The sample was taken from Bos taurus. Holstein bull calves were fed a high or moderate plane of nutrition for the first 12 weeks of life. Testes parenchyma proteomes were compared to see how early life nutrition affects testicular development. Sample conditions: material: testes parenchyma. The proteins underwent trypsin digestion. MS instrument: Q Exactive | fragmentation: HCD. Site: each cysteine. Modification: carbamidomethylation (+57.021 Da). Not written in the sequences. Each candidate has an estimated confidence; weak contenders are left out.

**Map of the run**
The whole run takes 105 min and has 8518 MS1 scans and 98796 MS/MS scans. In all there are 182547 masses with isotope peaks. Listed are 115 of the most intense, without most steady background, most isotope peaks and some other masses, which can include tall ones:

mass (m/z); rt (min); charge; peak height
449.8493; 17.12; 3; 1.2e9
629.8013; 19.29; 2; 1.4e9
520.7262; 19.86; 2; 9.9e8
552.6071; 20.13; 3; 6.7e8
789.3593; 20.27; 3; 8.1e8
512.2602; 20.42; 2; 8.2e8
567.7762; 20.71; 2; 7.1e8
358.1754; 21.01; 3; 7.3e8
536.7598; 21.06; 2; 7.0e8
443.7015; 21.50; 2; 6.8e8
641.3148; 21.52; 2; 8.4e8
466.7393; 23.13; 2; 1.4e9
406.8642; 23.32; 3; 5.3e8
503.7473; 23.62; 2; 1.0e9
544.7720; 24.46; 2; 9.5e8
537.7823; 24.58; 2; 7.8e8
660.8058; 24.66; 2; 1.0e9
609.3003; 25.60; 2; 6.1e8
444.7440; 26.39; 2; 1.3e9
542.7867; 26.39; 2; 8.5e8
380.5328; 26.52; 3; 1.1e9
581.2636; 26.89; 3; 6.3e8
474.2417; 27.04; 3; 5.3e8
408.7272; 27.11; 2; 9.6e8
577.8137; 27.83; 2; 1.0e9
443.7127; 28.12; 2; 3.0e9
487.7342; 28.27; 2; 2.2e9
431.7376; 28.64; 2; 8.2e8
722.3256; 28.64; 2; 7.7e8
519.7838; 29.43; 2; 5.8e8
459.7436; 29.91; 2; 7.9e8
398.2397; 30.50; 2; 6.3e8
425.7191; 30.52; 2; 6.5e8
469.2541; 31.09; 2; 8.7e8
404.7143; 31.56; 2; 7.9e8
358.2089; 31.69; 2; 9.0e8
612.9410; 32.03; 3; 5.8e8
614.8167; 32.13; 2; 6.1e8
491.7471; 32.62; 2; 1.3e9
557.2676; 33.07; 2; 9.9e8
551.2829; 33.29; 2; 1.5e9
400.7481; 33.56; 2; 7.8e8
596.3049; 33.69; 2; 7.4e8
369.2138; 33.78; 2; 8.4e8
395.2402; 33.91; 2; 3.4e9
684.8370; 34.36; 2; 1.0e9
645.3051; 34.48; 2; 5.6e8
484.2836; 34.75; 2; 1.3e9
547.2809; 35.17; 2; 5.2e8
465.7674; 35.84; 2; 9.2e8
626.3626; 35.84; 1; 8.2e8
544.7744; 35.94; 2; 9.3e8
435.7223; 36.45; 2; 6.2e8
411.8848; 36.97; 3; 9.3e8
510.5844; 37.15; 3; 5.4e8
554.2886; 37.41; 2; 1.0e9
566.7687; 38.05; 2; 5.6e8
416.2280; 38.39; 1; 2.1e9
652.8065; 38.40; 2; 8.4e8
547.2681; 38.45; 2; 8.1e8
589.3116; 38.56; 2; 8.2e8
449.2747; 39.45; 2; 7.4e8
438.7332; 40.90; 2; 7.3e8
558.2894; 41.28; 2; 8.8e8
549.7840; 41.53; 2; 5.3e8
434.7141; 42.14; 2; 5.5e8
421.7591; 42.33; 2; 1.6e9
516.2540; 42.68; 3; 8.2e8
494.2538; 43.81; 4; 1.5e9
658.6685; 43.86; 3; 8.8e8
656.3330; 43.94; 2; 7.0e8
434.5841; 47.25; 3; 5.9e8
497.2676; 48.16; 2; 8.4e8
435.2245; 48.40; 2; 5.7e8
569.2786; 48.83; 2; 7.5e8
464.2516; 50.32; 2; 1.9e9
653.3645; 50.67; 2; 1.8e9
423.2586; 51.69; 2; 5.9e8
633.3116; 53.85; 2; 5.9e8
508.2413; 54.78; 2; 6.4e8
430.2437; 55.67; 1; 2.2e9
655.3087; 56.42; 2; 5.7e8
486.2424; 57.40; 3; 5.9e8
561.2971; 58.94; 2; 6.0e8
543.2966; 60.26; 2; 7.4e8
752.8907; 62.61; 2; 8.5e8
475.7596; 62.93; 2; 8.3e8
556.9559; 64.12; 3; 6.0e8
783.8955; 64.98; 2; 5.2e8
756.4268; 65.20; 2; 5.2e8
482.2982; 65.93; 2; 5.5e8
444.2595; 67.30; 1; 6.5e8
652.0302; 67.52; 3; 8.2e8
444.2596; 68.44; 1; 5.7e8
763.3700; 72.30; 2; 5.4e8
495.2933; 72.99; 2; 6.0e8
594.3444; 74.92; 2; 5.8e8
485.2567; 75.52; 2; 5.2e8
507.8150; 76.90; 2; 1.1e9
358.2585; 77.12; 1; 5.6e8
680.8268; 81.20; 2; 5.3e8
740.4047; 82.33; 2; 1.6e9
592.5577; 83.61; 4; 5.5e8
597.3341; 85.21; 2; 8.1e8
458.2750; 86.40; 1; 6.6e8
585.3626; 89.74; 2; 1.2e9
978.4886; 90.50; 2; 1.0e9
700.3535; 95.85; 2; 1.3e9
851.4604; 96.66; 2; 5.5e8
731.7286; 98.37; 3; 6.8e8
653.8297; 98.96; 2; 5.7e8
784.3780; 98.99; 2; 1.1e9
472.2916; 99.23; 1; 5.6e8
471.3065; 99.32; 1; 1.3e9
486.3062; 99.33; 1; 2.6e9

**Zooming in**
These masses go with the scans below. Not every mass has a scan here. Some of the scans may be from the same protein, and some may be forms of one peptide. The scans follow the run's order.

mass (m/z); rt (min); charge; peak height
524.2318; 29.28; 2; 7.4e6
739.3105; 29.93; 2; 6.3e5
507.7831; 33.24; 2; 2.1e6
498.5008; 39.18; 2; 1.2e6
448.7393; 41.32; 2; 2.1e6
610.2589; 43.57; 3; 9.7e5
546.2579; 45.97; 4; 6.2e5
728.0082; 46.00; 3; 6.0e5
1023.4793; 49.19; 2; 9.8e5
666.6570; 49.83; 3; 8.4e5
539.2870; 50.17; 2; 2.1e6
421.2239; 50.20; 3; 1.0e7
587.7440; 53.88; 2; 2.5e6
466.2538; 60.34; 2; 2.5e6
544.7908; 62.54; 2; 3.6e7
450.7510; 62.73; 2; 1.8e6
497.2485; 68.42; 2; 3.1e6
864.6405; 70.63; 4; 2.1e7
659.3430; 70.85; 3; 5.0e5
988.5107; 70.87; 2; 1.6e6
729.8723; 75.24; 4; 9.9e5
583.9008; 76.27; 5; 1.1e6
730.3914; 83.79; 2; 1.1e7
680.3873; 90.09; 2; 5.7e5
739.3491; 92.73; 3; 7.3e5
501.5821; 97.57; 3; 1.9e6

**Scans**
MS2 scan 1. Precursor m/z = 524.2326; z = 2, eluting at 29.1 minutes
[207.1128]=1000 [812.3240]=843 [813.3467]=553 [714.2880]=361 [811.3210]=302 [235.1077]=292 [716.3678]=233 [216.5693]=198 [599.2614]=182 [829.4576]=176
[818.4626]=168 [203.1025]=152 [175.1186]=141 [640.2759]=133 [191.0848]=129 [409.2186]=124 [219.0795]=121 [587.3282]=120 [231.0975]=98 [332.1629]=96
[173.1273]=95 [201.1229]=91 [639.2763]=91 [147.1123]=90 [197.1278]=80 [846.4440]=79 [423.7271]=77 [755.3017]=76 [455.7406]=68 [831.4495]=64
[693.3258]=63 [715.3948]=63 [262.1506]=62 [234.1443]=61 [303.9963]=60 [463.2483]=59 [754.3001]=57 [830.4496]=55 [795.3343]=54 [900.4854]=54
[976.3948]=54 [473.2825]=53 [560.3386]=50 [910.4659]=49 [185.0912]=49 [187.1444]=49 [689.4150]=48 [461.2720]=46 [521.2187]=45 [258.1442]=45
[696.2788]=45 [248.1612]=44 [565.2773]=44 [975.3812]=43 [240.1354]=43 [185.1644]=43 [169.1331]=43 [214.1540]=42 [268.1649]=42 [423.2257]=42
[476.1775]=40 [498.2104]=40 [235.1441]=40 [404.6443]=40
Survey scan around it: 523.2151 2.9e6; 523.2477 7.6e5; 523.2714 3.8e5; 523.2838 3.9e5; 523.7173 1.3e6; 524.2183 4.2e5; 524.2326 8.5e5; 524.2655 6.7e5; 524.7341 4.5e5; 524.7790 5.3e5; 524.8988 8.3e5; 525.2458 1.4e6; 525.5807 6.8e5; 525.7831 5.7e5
Fragment annotation:
  175.1186 y1
  207.1128 a2
  235.1077 b2
  498.2104 y3
  599.2614 y4
  696.2788 y5-18
  714.2880 y5
  795.3343 y6-18
  813.3467 y6
First choice: AYVDTYCR (near certain)
Looks chimeric with: M[+15.9949]ALENGGLAR, 2+, precursor 524.27. Ions: b2 219.0795, b3 332.1629, y5 473.2825, y6 587.3282, y7 716.3678, y8 829.4576, y9 900.4854

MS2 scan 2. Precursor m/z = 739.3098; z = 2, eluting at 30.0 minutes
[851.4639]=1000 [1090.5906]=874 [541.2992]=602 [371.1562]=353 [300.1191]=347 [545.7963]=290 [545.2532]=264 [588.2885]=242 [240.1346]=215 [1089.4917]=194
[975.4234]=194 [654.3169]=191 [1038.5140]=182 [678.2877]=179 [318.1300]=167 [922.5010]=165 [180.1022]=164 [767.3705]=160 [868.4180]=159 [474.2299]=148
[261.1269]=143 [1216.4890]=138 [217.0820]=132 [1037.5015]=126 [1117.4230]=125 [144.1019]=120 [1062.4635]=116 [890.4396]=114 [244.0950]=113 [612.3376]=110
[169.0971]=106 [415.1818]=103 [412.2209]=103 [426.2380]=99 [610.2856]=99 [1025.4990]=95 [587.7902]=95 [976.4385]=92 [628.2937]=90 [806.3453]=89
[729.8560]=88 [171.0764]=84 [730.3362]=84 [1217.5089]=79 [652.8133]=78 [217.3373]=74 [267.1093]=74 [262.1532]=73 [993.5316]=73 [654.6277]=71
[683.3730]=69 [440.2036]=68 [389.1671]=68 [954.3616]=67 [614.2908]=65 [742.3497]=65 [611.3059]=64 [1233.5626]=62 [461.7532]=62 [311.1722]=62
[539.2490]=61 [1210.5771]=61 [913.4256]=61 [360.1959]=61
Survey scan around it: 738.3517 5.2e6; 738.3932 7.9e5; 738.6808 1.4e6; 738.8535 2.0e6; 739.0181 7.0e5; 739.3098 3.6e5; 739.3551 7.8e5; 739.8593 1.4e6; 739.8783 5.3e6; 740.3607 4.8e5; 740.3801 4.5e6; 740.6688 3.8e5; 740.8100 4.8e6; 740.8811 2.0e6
Fragment annotation:
  261.1269 b2
  360.1959 b3
  954.3616 y8
  1117.4230 y9
  1216.4890 y10
First choice: LM[+15.9949]VYNSESDSCR via the M+1 peak (toss-up)

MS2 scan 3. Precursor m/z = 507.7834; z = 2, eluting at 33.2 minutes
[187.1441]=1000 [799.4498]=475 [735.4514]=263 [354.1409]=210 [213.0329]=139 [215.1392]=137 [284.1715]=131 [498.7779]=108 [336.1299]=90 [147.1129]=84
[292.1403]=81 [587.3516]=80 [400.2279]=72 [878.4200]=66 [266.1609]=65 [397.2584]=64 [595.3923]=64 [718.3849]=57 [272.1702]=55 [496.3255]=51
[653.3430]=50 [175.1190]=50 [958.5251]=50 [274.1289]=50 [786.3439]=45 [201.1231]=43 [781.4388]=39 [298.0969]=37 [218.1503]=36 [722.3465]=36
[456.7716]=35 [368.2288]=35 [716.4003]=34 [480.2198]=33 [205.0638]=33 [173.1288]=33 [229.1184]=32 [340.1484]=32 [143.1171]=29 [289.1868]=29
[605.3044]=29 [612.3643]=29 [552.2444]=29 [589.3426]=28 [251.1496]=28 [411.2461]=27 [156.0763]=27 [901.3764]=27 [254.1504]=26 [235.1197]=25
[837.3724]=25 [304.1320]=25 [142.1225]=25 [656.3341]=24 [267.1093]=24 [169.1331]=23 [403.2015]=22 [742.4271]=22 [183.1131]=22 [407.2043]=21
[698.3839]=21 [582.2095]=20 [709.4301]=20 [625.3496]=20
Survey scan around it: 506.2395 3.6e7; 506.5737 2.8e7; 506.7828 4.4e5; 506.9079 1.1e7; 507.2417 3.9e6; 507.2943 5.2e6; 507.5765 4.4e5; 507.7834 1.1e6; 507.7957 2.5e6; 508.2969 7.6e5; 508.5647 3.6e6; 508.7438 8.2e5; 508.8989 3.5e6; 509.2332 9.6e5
Fragment annotation:
  147.1129 y1
  201.1231 y2-17
  218.1503 y2
  289.1868 y3
  498.7779 parent-18^2+
  587.3516 y6
  698.3839 y7-18
  716.4003 y7
First choice: QGLEGQLAAK (very likely)

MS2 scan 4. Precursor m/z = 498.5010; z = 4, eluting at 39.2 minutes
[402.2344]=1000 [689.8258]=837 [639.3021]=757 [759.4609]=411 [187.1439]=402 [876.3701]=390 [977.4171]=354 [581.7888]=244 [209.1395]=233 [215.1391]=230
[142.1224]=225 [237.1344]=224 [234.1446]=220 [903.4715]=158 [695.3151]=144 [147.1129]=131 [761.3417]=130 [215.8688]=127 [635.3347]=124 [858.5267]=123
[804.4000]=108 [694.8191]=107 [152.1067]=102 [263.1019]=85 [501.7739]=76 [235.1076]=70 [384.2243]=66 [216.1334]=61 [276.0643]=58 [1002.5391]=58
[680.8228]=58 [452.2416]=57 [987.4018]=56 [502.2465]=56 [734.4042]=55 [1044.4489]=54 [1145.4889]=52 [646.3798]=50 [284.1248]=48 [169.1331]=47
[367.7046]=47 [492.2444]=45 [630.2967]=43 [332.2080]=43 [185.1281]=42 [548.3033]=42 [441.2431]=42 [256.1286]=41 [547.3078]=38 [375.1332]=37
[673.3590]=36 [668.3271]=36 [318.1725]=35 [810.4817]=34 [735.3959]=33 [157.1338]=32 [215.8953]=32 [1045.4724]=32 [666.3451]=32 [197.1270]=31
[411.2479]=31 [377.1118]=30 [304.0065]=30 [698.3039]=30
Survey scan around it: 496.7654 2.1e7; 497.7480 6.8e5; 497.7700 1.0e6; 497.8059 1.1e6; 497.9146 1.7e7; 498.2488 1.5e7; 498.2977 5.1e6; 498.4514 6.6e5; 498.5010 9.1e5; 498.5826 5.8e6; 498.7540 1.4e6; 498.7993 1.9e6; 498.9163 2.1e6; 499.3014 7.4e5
Fragment annotation: no assignments
First choice: no confident match
Part of the spectrum fits: LTDCVVMRDPASK, 3+, precursor 497.91. Ions: y1 147.1129, b2 215.1391, y2 234.1446, y4 402.2344, y6 673.3590, y7 804.4000, y8 903.4715, y9 1002.5391

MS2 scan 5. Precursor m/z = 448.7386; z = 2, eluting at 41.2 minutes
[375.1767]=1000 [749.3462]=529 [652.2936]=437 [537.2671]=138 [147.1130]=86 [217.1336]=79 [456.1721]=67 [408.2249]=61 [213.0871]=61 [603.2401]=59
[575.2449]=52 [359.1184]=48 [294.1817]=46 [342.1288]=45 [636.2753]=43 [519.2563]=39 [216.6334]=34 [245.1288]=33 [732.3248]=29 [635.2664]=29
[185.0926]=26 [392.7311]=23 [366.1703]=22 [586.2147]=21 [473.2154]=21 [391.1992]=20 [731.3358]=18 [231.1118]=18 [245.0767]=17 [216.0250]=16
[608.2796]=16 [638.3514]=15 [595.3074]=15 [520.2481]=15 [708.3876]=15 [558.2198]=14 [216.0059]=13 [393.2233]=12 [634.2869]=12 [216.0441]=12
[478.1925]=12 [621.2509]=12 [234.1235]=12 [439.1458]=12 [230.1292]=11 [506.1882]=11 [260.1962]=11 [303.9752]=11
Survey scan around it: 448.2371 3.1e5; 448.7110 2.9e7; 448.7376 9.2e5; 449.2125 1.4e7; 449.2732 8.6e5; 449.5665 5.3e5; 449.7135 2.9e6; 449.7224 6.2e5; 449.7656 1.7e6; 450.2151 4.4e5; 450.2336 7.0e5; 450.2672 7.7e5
Fragment annotation:
  147.1130 y1
  294.1817 y2
  391.1992 y3-17
  408.2249 y3
  519.2563 y4-18
  537.2671 y4
First choice: MVKENFK via the M+1 peak (very likely)

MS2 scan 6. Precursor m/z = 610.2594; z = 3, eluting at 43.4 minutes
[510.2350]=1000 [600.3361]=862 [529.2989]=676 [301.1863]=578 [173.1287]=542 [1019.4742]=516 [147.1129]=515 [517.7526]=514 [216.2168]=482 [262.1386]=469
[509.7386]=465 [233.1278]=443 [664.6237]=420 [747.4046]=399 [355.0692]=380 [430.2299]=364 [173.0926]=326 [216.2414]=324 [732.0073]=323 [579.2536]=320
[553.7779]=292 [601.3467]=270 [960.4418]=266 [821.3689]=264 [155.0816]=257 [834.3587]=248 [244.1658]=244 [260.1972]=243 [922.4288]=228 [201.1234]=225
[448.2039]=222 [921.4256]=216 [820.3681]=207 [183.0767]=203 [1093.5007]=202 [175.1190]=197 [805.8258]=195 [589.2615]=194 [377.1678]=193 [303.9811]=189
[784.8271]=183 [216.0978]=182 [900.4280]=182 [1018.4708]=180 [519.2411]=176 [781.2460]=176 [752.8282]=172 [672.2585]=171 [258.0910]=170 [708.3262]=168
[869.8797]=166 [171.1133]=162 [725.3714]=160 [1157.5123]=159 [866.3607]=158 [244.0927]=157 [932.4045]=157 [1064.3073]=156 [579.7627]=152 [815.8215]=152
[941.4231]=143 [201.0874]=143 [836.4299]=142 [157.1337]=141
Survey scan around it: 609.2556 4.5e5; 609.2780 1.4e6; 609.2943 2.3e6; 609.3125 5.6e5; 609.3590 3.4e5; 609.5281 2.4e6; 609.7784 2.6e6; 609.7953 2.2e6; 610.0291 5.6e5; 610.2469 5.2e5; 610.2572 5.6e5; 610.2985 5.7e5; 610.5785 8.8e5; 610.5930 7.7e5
Fragment annotation:
  147.1129 y1
  233.1278 a2
  244.1658 y2
  301.1863 y3
  672.2585 b5
  752.8282 y13-64^2+
  784.8271 y13^2+
  834.3587 y14-64^2+
  836.4299 y8-64
  866.3607 y14^2+
  900.4280 y8
  1157.5123 y10
First choice: PYCNHPCYAAM[+15.9949]FGPK (likely)

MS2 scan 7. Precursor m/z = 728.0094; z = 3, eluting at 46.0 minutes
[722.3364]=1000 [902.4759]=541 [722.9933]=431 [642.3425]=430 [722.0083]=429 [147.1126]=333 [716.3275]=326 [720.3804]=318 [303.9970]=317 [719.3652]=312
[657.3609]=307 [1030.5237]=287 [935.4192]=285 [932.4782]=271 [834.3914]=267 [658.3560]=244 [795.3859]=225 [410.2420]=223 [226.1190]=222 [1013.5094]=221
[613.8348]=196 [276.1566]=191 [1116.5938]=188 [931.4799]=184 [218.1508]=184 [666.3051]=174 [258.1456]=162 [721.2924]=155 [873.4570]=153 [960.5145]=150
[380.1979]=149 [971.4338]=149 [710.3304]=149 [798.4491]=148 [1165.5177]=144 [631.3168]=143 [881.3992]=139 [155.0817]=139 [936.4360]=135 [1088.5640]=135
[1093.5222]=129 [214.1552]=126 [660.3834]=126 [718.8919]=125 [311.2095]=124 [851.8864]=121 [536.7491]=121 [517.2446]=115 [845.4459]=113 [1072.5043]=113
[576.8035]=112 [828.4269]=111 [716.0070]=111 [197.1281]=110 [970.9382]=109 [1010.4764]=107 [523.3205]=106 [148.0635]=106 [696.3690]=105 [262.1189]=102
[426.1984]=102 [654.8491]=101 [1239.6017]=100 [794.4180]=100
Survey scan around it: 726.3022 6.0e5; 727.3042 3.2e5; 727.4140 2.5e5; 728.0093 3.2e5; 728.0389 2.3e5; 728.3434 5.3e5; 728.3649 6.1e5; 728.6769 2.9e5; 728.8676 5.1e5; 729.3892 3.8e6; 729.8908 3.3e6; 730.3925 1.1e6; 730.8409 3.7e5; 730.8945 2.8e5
Fragment annotation:
  147.1126 y1
  214.1552 a2
  258.1456 y2-18
  276.1566 y2
  536.7491 y9^2+
  666.3051 y11^2+
  721.2924 y6
  722.0083 parent-18^3+
  722.3364 parent-17^3+
  834.3914 y7
  851.8864 y14^2+
  935.4192 y8
  970.9382 y16^2+
  971.4338 y16^2+ iso1
  1072.5043 y9
First choice: QLTHLEEMQHTISNDEEK (near certain)

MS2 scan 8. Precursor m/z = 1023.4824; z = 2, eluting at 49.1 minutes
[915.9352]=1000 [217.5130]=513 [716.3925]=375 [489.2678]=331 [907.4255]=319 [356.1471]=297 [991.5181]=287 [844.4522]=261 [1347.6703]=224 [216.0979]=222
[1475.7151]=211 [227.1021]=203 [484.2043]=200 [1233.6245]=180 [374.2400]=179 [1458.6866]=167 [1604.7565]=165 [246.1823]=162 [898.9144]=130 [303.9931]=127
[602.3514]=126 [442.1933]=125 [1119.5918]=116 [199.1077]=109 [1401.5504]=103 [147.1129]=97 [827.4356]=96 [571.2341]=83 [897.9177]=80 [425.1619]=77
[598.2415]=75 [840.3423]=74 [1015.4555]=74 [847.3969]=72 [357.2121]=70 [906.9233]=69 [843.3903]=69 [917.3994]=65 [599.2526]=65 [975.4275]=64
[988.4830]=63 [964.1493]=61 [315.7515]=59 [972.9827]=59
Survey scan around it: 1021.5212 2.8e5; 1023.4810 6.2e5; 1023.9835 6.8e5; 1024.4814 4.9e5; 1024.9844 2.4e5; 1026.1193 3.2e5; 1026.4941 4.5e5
Fragment annotation:
  147.1129 y1
  199.1077 internal PE-28
  216.0979 b2
  227.1021 internal PE
  246.1823 y2
  356.1471 internal PEE
  357.2121 y3-17
  374.2400 y3
  425.1619 b4-17
  442.1933 b4
  484.2043 internal PEEQ
  489.2678 y4
  571.2341 b5
  602.3514 y5
  716.3925 y6
  844.4522 y7
  906.9233 y15-18^2+
  907.4255 y15-17^2+
  915.9352 y15^2+
  991.5181 y8
  1119.5918 y9
  1233.6245 y10
  1347.6703 y11
  1458.6866 y12-17
  1475.7151 y12
  1604.7565 y13
First choice: TNPEEQNNQFQNLDQVK (near certain)

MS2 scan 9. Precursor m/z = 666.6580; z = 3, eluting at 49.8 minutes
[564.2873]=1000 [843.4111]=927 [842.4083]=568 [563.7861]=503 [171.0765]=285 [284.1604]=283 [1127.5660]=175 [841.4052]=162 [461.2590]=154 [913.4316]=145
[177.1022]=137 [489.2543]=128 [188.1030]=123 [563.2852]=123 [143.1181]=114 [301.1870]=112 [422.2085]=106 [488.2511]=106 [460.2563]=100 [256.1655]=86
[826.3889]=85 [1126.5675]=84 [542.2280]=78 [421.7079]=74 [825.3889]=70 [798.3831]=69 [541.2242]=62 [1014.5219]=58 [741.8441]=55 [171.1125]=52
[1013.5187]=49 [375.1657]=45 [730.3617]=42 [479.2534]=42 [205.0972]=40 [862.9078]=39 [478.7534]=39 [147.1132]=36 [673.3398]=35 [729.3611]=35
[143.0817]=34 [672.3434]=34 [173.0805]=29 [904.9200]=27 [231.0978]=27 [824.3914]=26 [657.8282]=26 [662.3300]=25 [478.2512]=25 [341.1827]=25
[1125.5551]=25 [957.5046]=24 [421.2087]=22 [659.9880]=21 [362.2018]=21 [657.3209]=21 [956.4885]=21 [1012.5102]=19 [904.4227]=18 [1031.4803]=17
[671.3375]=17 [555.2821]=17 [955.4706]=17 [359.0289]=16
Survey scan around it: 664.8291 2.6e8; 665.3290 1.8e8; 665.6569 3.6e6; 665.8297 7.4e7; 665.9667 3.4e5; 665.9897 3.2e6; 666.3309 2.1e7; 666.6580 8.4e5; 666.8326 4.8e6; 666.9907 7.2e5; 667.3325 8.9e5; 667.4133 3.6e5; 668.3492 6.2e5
Fragment annotation:
  143.1181 a2
  147.1132 y1
  171.1125 b2
  362.2018 y3
  659.9880 parent-18^3+
  662.3300 y5
  741.8441 y12^2+
  798.3831 y13^2+
  825.3889 y6
  826.3889 y6 iso1
  862.9078 y14^2+
  904.4227 y15-18^2+
  904.9200 y15-17^2+
  913.4316 y15^2+
First choice: AVTELGRQ[+0.9840]DAEYWNSQK via the M+2 peak (long shot)

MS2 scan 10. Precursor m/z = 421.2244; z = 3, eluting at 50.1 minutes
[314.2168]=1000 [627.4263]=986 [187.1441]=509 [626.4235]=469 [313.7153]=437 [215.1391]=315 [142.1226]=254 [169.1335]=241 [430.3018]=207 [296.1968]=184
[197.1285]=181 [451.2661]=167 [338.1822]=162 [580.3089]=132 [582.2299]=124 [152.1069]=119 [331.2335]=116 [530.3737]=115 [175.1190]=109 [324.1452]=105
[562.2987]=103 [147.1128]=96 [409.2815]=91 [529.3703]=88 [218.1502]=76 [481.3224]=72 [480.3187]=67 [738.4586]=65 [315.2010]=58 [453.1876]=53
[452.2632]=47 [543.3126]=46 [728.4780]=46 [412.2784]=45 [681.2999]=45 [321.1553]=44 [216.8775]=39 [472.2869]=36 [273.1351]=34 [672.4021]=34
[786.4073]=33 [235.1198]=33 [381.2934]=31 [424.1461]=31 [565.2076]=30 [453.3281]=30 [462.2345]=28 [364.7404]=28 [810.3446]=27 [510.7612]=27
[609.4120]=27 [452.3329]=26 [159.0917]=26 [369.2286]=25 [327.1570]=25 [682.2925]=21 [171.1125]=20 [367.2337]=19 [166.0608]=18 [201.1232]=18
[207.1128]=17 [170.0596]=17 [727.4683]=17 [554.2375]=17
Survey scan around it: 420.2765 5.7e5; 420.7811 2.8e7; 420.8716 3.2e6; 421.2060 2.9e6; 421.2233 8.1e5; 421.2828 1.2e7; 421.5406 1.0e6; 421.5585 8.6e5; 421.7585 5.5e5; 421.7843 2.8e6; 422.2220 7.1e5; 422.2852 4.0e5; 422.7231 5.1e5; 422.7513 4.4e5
Fragment annotation:
  147.1128 y1
  462.2345 y7^2+
  510.7612 y8^2+
  786.4073 y6
First choice: IQPHFLEYSK (toss-up)

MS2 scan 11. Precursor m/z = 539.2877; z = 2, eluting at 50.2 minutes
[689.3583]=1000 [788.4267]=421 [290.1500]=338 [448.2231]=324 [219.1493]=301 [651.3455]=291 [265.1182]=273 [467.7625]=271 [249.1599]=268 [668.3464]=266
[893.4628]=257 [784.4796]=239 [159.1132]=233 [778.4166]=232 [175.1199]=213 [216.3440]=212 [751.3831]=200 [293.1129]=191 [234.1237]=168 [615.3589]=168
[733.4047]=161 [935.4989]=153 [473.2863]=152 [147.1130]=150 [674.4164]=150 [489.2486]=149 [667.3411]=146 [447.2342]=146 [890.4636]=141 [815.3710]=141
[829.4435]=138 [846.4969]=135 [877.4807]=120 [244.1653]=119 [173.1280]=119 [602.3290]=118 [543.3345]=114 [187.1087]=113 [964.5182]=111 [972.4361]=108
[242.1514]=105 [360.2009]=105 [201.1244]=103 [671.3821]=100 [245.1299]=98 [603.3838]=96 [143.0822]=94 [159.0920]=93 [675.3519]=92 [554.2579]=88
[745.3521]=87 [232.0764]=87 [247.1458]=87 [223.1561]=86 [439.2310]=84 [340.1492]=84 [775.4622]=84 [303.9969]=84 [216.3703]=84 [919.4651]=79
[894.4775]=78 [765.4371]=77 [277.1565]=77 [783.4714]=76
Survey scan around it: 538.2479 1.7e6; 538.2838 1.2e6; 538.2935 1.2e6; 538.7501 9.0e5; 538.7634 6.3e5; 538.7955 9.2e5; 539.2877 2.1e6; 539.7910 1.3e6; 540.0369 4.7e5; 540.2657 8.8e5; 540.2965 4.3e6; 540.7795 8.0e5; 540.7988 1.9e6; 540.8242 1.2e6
Fragment annotation:
  143.0822 b2
  175.1199 y1
  290.1500 b3
  360.2009 y3
  473.2863 y4
  602.3290 y5
  689.3583 y6
  788.4267 y7
  935.4989 y8
First choice: AAFVSELGQR (near certain)

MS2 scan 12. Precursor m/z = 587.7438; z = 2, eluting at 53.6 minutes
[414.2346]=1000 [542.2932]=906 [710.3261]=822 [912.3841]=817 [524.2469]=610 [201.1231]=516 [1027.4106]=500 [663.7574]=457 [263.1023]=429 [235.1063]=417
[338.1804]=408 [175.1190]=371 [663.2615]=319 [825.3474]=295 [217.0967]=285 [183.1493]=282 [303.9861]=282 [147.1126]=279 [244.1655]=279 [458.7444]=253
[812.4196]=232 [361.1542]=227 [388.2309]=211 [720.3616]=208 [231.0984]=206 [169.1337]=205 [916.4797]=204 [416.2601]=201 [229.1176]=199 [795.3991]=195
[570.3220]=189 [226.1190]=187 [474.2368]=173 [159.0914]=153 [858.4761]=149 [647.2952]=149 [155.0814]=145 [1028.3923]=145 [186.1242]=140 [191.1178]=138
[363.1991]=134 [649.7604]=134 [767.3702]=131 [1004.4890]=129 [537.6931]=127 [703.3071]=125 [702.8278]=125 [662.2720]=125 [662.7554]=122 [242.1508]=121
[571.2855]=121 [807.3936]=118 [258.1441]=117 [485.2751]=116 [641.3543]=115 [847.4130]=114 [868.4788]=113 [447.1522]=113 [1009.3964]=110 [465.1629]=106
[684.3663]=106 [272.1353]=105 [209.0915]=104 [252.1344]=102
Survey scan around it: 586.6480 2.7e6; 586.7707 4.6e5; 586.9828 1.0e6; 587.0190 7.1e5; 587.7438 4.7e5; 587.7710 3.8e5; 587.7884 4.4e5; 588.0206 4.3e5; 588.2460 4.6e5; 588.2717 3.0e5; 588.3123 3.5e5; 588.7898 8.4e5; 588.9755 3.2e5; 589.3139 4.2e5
Fragment annotation:
  159.0914 immonium W
  175.1190 y1
  235.1063 a2
  263.1023 b2
  338.1804 y2
  447.1522 b4-18
  465.1629 b4
  524.2469 y4
  710.3261 y5
  825.3474 y6
  912.3841 y7
  1009.3964 y8-18
  1027.4106 y8
First choice: FDSDWGEYR (near certain)

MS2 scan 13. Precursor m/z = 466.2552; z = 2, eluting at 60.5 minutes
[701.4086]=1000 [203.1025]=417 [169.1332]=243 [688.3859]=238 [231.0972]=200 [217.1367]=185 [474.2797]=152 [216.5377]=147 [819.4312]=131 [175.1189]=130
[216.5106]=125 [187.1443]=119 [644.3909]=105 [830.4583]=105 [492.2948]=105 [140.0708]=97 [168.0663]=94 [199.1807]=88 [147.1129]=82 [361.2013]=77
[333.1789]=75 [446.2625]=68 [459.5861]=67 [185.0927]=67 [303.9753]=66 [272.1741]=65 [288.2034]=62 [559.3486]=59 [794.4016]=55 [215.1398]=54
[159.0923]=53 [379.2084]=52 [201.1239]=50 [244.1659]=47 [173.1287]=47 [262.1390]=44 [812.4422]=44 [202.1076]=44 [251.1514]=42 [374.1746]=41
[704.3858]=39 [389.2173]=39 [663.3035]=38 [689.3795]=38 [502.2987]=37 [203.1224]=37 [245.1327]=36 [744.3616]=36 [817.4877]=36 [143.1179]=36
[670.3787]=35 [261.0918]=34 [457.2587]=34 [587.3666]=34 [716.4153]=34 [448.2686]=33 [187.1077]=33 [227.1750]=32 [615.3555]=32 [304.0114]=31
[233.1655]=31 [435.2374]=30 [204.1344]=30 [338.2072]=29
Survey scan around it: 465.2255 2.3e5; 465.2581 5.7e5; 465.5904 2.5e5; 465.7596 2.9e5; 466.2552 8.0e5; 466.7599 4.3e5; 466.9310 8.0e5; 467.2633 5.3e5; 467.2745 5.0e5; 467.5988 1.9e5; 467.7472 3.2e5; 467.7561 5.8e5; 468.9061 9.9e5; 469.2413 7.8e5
Fragment annotation:
  159.0923 immonium W
  175.1189 y1
  203.1025 a2
  231.0972 b2
  288.2034 y2
  457.2587 y3-17
  474.2797 y3
  587.3666 y4
  644.3909 y5
  701.4086 y6
  812.4422 y7-18
  830.4583 y7
First choice: TEGGLWLR (near certain)
Looks chimeric with: LMEILADK, 2+, precursor 466.76. Ions: y1 147.1129, b2 245.1327, y2 262.1390, y3 333.1789, b3 374.1746, y4 446.2625, y5 559.3486, y6 688.3859, y7 819.4312

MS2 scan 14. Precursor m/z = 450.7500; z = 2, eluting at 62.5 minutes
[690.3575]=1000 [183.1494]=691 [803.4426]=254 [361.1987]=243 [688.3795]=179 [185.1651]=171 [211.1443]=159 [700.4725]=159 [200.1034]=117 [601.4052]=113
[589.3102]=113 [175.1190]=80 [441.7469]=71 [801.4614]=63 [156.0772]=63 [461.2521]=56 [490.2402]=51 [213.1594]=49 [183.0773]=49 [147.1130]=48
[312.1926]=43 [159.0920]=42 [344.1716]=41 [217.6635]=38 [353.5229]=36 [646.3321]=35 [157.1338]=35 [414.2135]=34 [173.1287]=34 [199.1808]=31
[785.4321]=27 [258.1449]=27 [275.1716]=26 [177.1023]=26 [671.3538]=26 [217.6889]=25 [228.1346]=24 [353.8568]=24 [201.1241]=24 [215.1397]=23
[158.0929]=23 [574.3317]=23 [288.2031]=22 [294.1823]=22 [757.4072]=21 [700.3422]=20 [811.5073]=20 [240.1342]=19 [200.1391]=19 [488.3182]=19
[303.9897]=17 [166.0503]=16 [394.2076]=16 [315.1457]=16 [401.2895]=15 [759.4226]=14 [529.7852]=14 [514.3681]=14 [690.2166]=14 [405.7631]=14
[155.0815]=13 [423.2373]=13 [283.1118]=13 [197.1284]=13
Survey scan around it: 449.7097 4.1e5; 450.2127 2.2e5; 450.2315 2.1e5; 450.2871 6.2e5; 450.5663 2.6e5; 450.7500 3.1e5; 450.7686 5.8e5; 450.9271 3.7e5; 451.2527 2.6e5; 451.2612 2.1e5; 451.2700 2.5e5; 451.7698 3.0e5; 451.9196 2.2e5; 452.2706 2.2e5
Fragment annotation:
  158.0929 y1-17
  159.0920 immonium W
  173.1287 internal TV-28
  175.1190 y1
  183.1494 a2
  197.1284 internal IT-18
  201.1241 internal TV
  211.1443 b2
  215.1397 internal IT
  294.1823 b3-18
  312.1926 b3
  344.1716 y2-17
  361.1987 y2
  441.7469 parent-18^2+
  490.2402 y3
  589.3102 y4
  690.3575 y5
  785.4321 y6-18
  803.4426 y6
First choice: PITVEWR (likely); or PLTVEWR (long shot)

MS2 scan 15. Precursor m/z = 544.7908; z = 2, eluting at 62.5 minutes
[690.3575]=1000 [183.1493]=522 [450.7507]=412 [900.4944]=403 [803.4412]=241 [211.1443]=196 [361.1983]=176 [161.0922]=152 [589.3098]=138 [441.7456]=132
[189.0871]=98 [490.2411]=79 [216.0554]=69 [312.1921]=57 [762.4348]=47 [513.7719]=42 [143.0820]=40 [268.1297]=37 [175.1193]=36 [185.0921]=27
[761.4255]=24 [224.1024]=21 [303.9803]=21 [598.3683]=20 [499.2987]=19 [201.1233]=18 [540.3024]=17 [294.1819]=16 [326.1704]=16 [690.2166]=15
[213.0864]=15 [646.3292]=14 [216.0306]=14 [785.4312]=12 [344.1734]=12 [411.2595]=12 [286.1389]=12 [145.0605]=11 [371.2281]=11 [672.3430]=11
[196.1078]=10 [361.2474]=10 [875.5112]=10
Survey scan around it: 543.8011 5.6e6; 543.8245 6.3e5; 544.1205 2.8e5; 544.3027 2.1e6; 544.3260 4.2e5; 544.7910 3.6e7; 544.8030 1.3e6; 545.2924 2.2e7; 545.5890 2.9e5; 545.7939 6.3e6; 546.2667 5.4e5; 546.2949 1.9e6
Fragment annotation:
  161.0922 a2
  175.1193 y1
  183.1493 internal PI-28
  185.0921 internal SP
  189.0871 b2
  201.1233 internal TV
  211.1443 internal PI
  268.1297 b3-18
  286.1389 b3
  294.1819 internal PIT-18
  312.1921 internal PIT
  344.1734 y2-17
  361.1983 y2
  411.2595 internal PITV
  441.7456 y7-18^2+
  450.7507 y7^2+
  490.2411 y3
  540.3024 internal PITVE
  589.3098 y4
  672.3430 y5-18
  690.3575 y5
  785.4312 y6-18
  803.4412 y6
  900.4944 y7
First choice: TSPITVEWR (likely); or TSPLTVEWR (long shot)
Looks chimeric with: DPIYVGGLPR, 2+, precursor 543.80. Ions: b2 213.0864, b3 326.1704, y5 499.2987, y6 598.3683, y7 761.4255

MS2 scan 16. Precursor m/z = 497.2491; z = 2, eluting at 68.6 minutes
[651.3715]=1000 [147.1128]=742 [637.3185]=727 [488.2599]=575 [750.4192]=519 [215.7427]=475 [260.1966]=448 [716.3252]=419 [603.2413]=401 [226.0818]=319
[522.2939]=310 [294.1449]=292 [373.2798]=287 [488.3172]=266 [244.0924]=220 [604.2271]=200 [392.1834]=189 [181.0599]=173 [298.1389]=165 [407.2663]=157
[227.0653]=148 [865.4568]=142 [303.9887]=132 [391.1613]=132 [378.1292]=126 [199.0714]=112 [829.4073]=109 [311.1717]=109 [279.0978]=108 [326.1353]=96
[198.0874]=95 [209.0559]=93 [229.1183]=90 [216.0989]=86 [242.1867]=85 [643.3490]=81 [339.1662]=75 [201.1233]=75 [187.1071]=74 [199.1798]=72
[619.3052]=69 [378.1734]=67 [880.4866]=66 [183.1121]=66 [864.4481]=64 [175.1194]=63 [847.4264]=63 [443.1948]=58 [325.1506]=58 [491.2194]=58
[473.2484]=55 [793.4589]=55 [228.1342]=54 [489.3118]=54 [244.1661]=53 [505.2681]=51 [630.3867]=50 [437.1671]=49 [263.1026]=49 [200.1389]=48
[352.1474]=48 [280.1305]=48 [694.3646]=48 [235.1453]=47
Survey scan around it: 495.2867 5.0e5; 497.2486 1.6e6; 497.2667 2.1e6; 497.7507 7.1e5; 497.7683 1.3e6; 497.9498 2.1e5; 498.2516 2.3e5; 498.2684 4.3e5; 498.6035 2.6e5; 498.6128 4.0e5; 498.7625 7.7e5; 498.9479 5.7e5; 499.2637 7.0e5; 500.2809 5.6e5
Fragment annotation:
  147.1128 y1
  216.0989 a2
  226.0818 b2-18
  227.0653 b2-17
  242.1867 y2-18
  244.0924 b2
  260.1966 y2
  339.1662 b3-18
  378.1292 internal DDF
  407.2663 y3
  505.2681 y4-17
  522.2939 y4
  619.3052 y5-18
  637.3185 y5
  847.4264 y7-17
  864.4481 y7
First choice: ENIDDFLK (near certain)

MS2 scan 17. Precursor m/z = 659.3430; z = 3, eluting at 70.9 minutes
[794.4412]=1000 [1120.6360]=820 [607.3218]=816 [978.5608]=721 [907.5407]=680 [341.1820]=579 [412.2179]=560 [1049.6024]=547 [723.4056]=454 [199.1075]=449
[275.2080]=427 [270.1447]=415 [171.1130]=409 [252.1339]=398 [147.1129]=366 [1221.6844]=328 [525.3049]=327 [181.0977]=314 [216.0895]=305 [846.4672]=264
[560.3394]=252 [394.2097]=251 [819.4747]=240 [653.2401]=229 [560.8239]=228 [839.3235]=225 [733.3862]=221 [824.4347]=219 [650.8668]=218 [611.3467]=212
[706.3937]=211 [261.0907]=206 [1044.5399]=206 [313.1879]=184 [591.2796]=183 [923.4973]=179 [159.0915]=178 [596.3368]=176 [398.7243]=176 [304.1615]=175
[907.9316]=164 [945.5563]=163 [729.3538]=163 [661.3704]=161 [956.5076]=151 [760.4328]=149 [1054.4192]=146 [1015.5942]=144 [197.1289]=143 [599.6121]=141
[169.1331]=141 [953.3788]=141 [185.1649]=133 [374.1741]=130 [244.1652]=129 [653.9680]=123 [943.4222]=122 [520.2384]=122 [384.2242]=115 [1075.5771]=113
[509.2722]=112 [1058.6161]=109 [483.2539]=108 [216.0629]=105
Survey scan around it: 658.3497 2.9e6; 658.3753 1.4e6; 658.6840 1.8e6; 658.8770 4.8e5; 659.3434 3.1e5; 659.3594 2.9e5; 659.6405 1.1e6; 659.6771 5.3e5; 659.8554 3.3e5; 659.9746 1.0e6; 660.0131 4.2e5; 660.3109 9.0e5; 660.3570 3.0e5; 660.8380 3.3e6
Fragment annotation:
  304.1615 y5^2+
  520.2384 b5
  591.2796 b6
  607.3218 y5
  706.3937 y6
  819.4747 y7
  943.4222 b10-18
  1015.5942 y9
First choice: PSTAYAPEGSPVLVPAYTR (very likely)

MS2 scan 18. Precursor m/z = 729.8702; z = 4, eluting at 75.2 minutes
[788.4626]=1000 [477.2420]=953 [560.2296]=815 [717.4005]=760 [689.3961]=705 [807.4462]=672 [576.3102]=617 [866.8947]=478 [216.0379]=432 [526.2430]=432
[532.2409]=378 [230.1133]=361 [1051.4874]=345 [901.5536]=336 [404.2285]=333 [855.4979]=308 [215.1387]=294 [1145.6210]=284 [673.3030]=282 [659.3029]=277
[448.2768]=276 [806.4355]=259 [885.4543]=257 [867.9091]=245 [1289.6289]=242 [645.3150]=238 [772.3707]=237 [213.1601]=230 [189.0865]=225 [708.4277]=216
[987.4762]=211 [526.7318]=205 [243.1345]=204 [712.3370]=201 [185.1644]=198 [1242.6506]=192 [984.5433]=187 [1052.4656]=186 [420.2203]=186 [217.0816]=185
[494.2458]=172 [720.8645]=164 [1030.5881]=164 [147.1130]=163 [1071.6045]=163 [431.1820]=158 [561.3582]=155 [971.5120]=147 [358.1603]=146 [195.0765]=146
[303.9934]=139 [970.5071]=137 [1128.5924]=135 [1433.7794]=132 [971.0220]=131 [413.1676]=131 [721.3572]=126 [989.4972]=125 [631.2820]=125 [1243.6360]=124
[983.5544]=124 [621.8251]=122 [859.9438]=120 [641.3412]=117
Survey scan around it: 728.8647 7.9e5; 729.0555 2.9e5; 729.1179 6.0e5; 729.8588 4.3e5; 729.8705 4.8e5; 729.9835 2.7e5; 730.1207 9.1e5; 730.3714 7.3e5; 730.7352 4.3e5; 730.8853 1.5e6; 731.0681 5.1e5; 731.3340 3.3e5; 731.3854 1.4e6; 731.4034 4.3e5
Fragment annotation:
  230.1133 b2
  404.2285 y7^2+
  477.2420 y8-17^2+
  645.3150 y11^2+
  807.4462 y7
  867.9091 y15^2+
  970.5071 y8
  971.5120 y8 iso1
  1289.6289 y11
First choice: TQPLQHHNLLVCSVN[+0.9840]GFYPGHIEVR (toss-up)

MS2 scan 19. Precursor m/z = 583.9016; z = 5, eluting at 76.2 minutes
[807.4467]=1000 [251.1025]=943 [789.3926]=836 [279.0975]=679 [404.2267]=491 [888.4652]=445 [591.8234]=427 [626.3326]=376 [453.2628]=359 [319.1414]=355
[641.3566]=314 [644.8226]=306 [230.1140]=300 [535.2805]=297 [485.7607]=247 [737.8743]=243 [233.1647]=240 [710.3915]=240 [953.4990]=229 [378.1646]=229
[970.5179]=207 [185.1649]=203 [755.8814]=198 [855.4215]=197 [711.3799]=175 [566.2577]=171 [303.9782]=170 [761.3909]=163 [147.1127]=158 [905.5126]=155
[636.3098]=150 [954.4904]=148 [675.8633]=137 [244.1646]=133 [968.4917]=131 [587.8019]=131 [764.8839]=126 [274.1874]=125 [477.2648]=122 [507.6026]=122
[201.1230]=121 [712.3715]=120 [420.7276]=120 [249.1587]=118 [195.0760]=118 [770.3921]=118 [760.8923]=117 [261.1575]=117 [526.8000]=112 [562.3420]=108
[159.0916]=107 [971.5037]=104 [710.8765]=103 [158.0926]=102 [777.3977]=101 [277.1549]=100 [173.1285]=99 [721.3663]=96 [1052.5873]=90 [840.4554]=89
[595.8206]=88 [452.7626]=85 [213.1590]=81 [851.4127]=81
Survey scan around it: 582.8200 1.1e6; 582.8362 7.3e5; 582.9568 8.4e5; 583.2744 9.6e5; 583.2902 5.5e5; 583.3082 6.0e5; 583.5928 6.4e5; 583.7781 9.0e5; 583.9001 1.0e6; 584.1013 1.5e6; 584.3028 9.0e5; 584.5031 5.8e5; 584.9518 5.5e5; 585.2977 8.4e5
Fragment annotation:
  158.0926 y1-17
  230.1140 b2
  274.1874 y2
  319.1414 internal NGF
  404.2267 y7^2+
  485.7607 y8^2+
  535.2805 b9^2+
  587.8019 y10^2+
  591.8234 b10^2+
  636.3098 y11-17^2+
  641.3566 b11^2+
  644.8226 y11^2+
  710.3915 y6
  712.3715 b12-18^2+
  721.3663 b12^2+
  737.8743 y13^2+
  755.8814 b13-18^2+
  764.8839 b13^2+
  807.4467 y7
  970.5179 y8
  971.5037 y17-18^2+
First choice: TQPLQHHNLLVCSVNGFYPGHIEVR (near certain)

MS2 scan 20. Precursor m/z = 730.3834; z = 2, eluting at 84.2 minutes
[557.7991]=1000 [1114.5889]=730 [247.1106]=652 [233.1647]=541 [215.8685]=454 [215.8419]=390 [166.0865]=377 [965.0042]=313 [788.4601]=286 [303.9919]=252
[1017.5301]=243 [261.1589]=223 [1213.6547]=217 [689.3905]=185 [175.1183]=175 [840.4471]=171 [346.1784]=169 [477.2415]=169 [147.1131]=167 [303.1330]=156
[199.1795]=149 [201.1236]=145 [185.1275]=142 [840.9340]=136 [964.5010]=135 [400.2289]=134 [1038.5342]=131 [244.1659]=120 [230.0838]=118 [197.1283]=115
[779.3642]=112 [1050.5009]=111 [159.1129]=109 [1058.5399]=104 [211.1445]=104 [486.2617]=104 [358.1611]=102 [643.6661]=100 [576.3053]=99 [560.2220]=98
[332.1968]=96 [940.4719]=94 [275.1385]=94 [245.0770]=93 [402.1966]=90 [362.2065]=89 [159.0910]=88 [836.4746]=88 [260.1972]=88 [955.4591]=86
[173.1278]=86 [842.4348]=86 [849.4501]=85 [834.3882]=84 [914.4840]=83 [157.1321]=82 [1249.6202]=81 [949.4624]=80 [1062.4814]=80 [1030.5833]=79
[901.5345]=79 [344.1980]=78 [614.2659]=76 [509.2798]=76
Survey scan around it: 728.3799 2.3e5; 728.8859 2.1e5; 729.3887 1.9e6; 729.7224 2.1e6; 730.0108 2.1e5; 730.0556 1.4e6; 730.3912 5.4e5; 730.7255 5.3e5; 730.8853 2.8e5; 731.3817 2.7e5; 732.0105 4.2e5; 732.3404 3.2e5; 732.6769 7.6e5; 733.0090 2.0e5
Fragment annotation:
  175.1183 y1
  247.1106 b2
  346.1784 b3
  358.1611 internal ELD
  557.7991 y10^2+
  849.4501 y7
  1017.5301 y9
  1114.5889 y10
  1213.6547 y11
First choice: VM[+15.9949]VPPAVAFELDR (very likely)

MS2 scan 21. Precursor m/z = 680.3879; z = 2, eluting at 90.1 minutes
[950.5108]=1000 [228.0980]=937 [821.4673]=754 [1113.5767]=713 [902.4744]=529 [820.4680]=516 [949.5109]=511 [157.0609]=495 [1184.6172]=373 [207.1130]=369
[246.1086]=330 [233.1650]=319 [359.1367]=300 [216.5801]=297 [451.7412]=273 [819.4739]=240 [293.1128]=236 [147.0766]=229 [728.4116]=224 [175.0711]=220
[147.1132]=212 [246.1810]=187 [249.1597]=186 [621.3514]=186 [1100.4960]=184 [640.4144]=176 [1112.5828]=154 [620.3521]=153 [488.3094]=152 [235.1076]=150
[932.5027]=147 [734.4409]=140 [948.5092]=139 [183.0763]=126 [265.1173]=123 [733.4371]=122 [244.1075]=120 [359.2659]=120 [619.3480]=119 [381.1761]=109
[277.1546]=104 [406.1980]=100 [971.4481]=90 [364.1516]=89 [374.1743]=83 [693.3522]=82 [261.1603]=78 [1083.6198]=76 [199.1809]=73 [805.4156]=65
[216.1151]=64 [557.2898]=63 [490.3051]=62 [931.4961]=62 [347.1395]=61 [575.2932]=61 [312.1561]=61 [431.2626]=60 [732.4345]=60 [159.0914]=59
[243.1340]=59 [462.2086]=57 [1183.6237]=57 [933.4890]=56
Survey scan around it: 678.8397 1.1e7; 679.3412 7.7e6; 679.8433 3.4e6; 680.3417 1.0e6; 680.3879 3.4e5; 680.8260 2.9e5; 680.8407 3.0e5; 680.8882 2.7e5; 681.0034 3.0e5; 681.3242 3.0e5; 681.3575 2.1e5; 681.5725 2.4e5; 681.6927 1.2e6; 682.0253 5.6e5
Fragment annotation:
  147.1132 y1
  249.1597 a2
  277.1546 b2
  406.1980 b3
  728.4116 y6
  1083.6198 y9
First choice: IYELLPHISFK (toss-up)
Looks chimeric with: SSAYESLMEIVK, 2+, precursor 678.84. Ions: b2 175.0711, b3 246.1086, y2 246.1810, y3 359.2659, y4 488.3094, y5 619.3480, y6 732.4345, y8 948.5092

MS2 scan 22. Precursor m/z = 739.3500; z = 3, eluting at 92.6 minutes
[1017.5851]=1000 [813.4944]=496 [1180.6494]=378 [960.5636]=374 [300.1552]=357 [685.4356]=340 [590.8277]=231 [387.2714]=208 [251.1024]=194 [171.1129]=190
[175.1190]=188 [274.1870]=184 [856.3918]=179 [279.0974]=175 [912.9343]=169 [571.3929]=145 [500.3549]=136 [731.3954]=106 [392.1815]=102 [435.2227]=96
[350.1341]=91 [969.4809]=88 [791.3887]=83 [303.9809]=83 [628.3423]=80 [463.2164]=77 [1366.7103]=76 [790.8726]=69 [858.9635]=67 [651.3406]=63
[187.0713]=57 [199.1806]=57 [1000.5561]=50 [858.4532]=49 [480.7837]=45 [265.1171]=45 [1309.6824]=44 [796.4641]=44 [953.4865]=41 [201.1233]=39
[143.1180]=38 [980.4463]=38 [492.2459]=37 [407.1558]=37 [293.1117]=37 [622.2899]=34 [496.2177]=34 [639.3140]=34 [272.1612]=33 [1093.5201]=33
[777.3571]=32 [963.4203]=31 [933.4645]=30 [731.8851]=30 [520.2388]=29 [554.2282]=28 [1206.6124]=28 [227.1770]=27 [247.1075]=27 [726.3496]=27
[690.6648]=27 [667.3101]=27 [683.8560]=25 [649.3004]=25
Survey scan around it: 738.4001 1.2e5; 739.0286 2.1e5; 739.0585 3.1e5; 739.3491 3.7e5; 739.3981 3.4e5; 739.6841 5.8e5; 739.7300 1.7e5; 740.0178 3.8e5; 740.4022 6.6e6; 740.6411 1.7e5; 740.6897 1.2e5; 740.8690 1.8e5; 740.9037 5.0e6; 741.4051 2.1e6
Fragment annotation:
  251.1024 a2
  279.0974 b2
  392.1815 b3
  726.3496 y11^2+
  777.3571 y6
  790.8726 y12^2+
  856.3918 y13^2+
  912.9343 y14^2+
  933.4645 y7
  969.4809 y15^2+
First choice: DYLLMEEEFIRNQEQMK (very likely)

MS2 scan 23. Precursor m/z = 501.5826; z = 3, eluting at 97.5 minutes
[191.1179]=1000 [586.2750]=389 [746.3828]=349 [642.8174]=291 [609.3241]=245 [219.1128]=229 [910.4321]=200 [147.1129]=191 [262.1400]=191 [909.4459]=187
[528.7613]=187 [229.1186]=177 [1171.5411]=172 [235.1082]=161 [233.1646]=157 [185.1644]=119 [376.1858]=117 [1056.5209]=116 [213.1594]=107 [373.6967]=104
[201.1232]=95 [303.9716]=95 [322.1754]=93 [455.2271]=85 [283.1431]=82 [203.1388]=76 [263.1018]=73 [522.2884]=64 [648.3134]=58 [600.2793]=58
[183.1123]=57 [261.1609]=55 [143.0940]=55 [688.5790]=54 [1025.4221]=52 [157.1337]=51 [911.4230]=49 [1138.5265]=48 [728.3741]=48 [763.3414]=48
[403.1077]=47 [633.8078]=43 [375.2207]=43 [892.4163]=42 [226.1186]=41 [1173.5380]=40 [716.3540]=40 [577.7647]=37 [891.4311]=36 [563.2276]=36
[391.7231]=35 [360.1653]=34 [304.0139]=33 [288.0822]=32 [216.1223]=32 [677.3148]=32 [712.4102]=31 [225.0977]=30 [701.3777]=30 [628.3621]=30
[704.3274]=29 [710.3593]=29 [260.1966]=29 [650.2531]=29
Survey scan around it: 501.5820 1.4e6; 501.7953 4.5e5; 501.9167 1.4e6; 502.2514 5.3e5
Fragment annotation:
  147.1129 y1
  191.1179 a2
  201.1232 internal ID-28
  219.1128 b2
  225.0977 internal HS
  229.1186 internal ID
  233.1646 internal FI-28
  235.1082 internal SF
  261.1609 internal FI
  262.1400 y2
  263.1018 internal DF
  373.6967 y6^2+
  375.2207 y3
  376.1858 internal FID
  455.2271 y7^2+
  522.2884 y4
  528.7613 y8^2+
  563.2276 internal DFYH
  577.7647 y9-17^2+
  586.2750 y9^2+
  609.3241 y5
  633.8078 y10-18^2+
  642.8174 y10^2+
  716.3540 y11^2+
  728.3741 y6-18
  746.3828 y6
  891.4311 y7-18
  892.4163 y7-17
  909.4459 y7
  1056.5209 y8
  1171.5411 y9
First choice: AFIDFYHSFLDK (near certain)

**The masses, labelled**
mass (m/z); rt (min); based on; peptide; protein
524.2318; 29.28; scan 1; AYVDTYCR; a variant or close relative of DR-beta chain (Q30263)
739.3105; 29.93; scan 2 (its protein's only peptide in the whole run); LM[+15.9949]VYNSESDSCR via the M+1 peak (uncertain); GORASP1, if the peptide is right (rests on one peptide)
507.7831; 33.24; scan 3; QGLEGQLAAK; ARHGEF1
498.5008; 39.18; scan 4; unknown; -
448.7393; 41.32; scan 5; MVKENFK via the M+1 peak; -
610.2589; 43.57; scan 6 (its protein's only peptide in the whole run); PYCNHPCYAAM[+15.9949]FGPK (uncertain); CRIP1, if the peptide is right (rests on one peptide)
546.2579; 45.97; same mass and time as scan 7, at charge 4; QLTHLEEMQHTISNDEEK; ARHGEF1
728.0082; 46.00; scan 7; QLTHLEEMQHTISNDEEK; ARHGEF1
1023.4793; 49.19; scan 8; TNPEEQNNQFQNLDQVK; ARHGEF1
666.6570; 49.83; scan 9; AVTELGRQ[+0.9840]DAEYWNSQK via the M+2 peak (only a guess); a variant or close relative of DR-beta chain (Q30263), if the peptide is right
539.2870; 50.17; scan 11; AAFVSELGQR; ITGA3
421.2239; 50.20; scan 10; IQPHFLEYSK (only a guess); DR-beta chain (Q30263), if the peptide is right
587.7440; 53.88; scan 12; FDSDWGEYR; a variant or close relative of DR-beta chain (Q30263)
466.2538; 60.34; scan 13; TEGGLWLR; Phylloquinone omega-hydroxylase CYP4F2-like (A0AAA9S7M4)
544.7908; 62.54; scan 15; TSPITVEWR (I or L uncertain); DR-beta chain (Q30263)
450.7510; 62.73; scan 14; PITVEWR (I or L uncertain); DR-beta chain (Q30263)
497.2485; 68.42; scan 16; ENIDDFLK; Phylloquinone omega-hydroxylase CYP4F2-like (A0AAA9S7M4)
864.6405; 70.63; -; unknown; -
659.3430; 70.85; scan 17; PSTAYAPEGSPVLVPAYTR; FAHD1
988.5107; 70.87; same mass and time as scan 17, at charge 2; PSTAYAPEGSPVLVPAYTR; FAHD1
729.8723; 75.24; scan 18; TQPLQHHNLLVCSVN[+0.9840]GFYPGHIEVR (uncertain); DR-beta chain (Q30263), if the peptide is right
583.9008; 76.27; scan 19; TQPLQHHNLLVCSVNGFYPGHIEVR; DR-beta chain (Q30263)
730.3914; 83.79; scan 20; VM[+15.9949]VPPAVAFELDR; ARHGEF1
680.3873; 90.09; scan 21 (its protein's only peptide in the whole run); IYELLPHISFK (uncertain); EIF4E3, if the peptide is right (rests on one peptide)
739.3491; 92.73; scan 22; DYLLMEEEFIRNQEQMK; PSMC1
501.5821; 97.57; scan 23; AFIDFYHSFLDK; ARHGEF1

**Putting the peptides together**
- Scans 1, 12, 14, 15 and 19: 5 peptides of DR-beta chain (Q30263) or of its close relatives. Scans 9, 10 and 18 may belong here too.
- Scans 3, 7, 8, 20 and 23: 5 peptides of Rho guanine nucleotide exchange factor 1 (ARHGEF1, A0AAA9TE39). These scans cover residues 165-181, 223-234, 240-252, 325-342 and 945-954 of its 1040 residues.
- Scans 13 and 16: 2 peptides of Phylloquinone omega-hydroxylase CYP4F2-like (LOC507615, A0AAA9S7M4). These scans cover residues 321-328 and 547-554 of its 563 residues.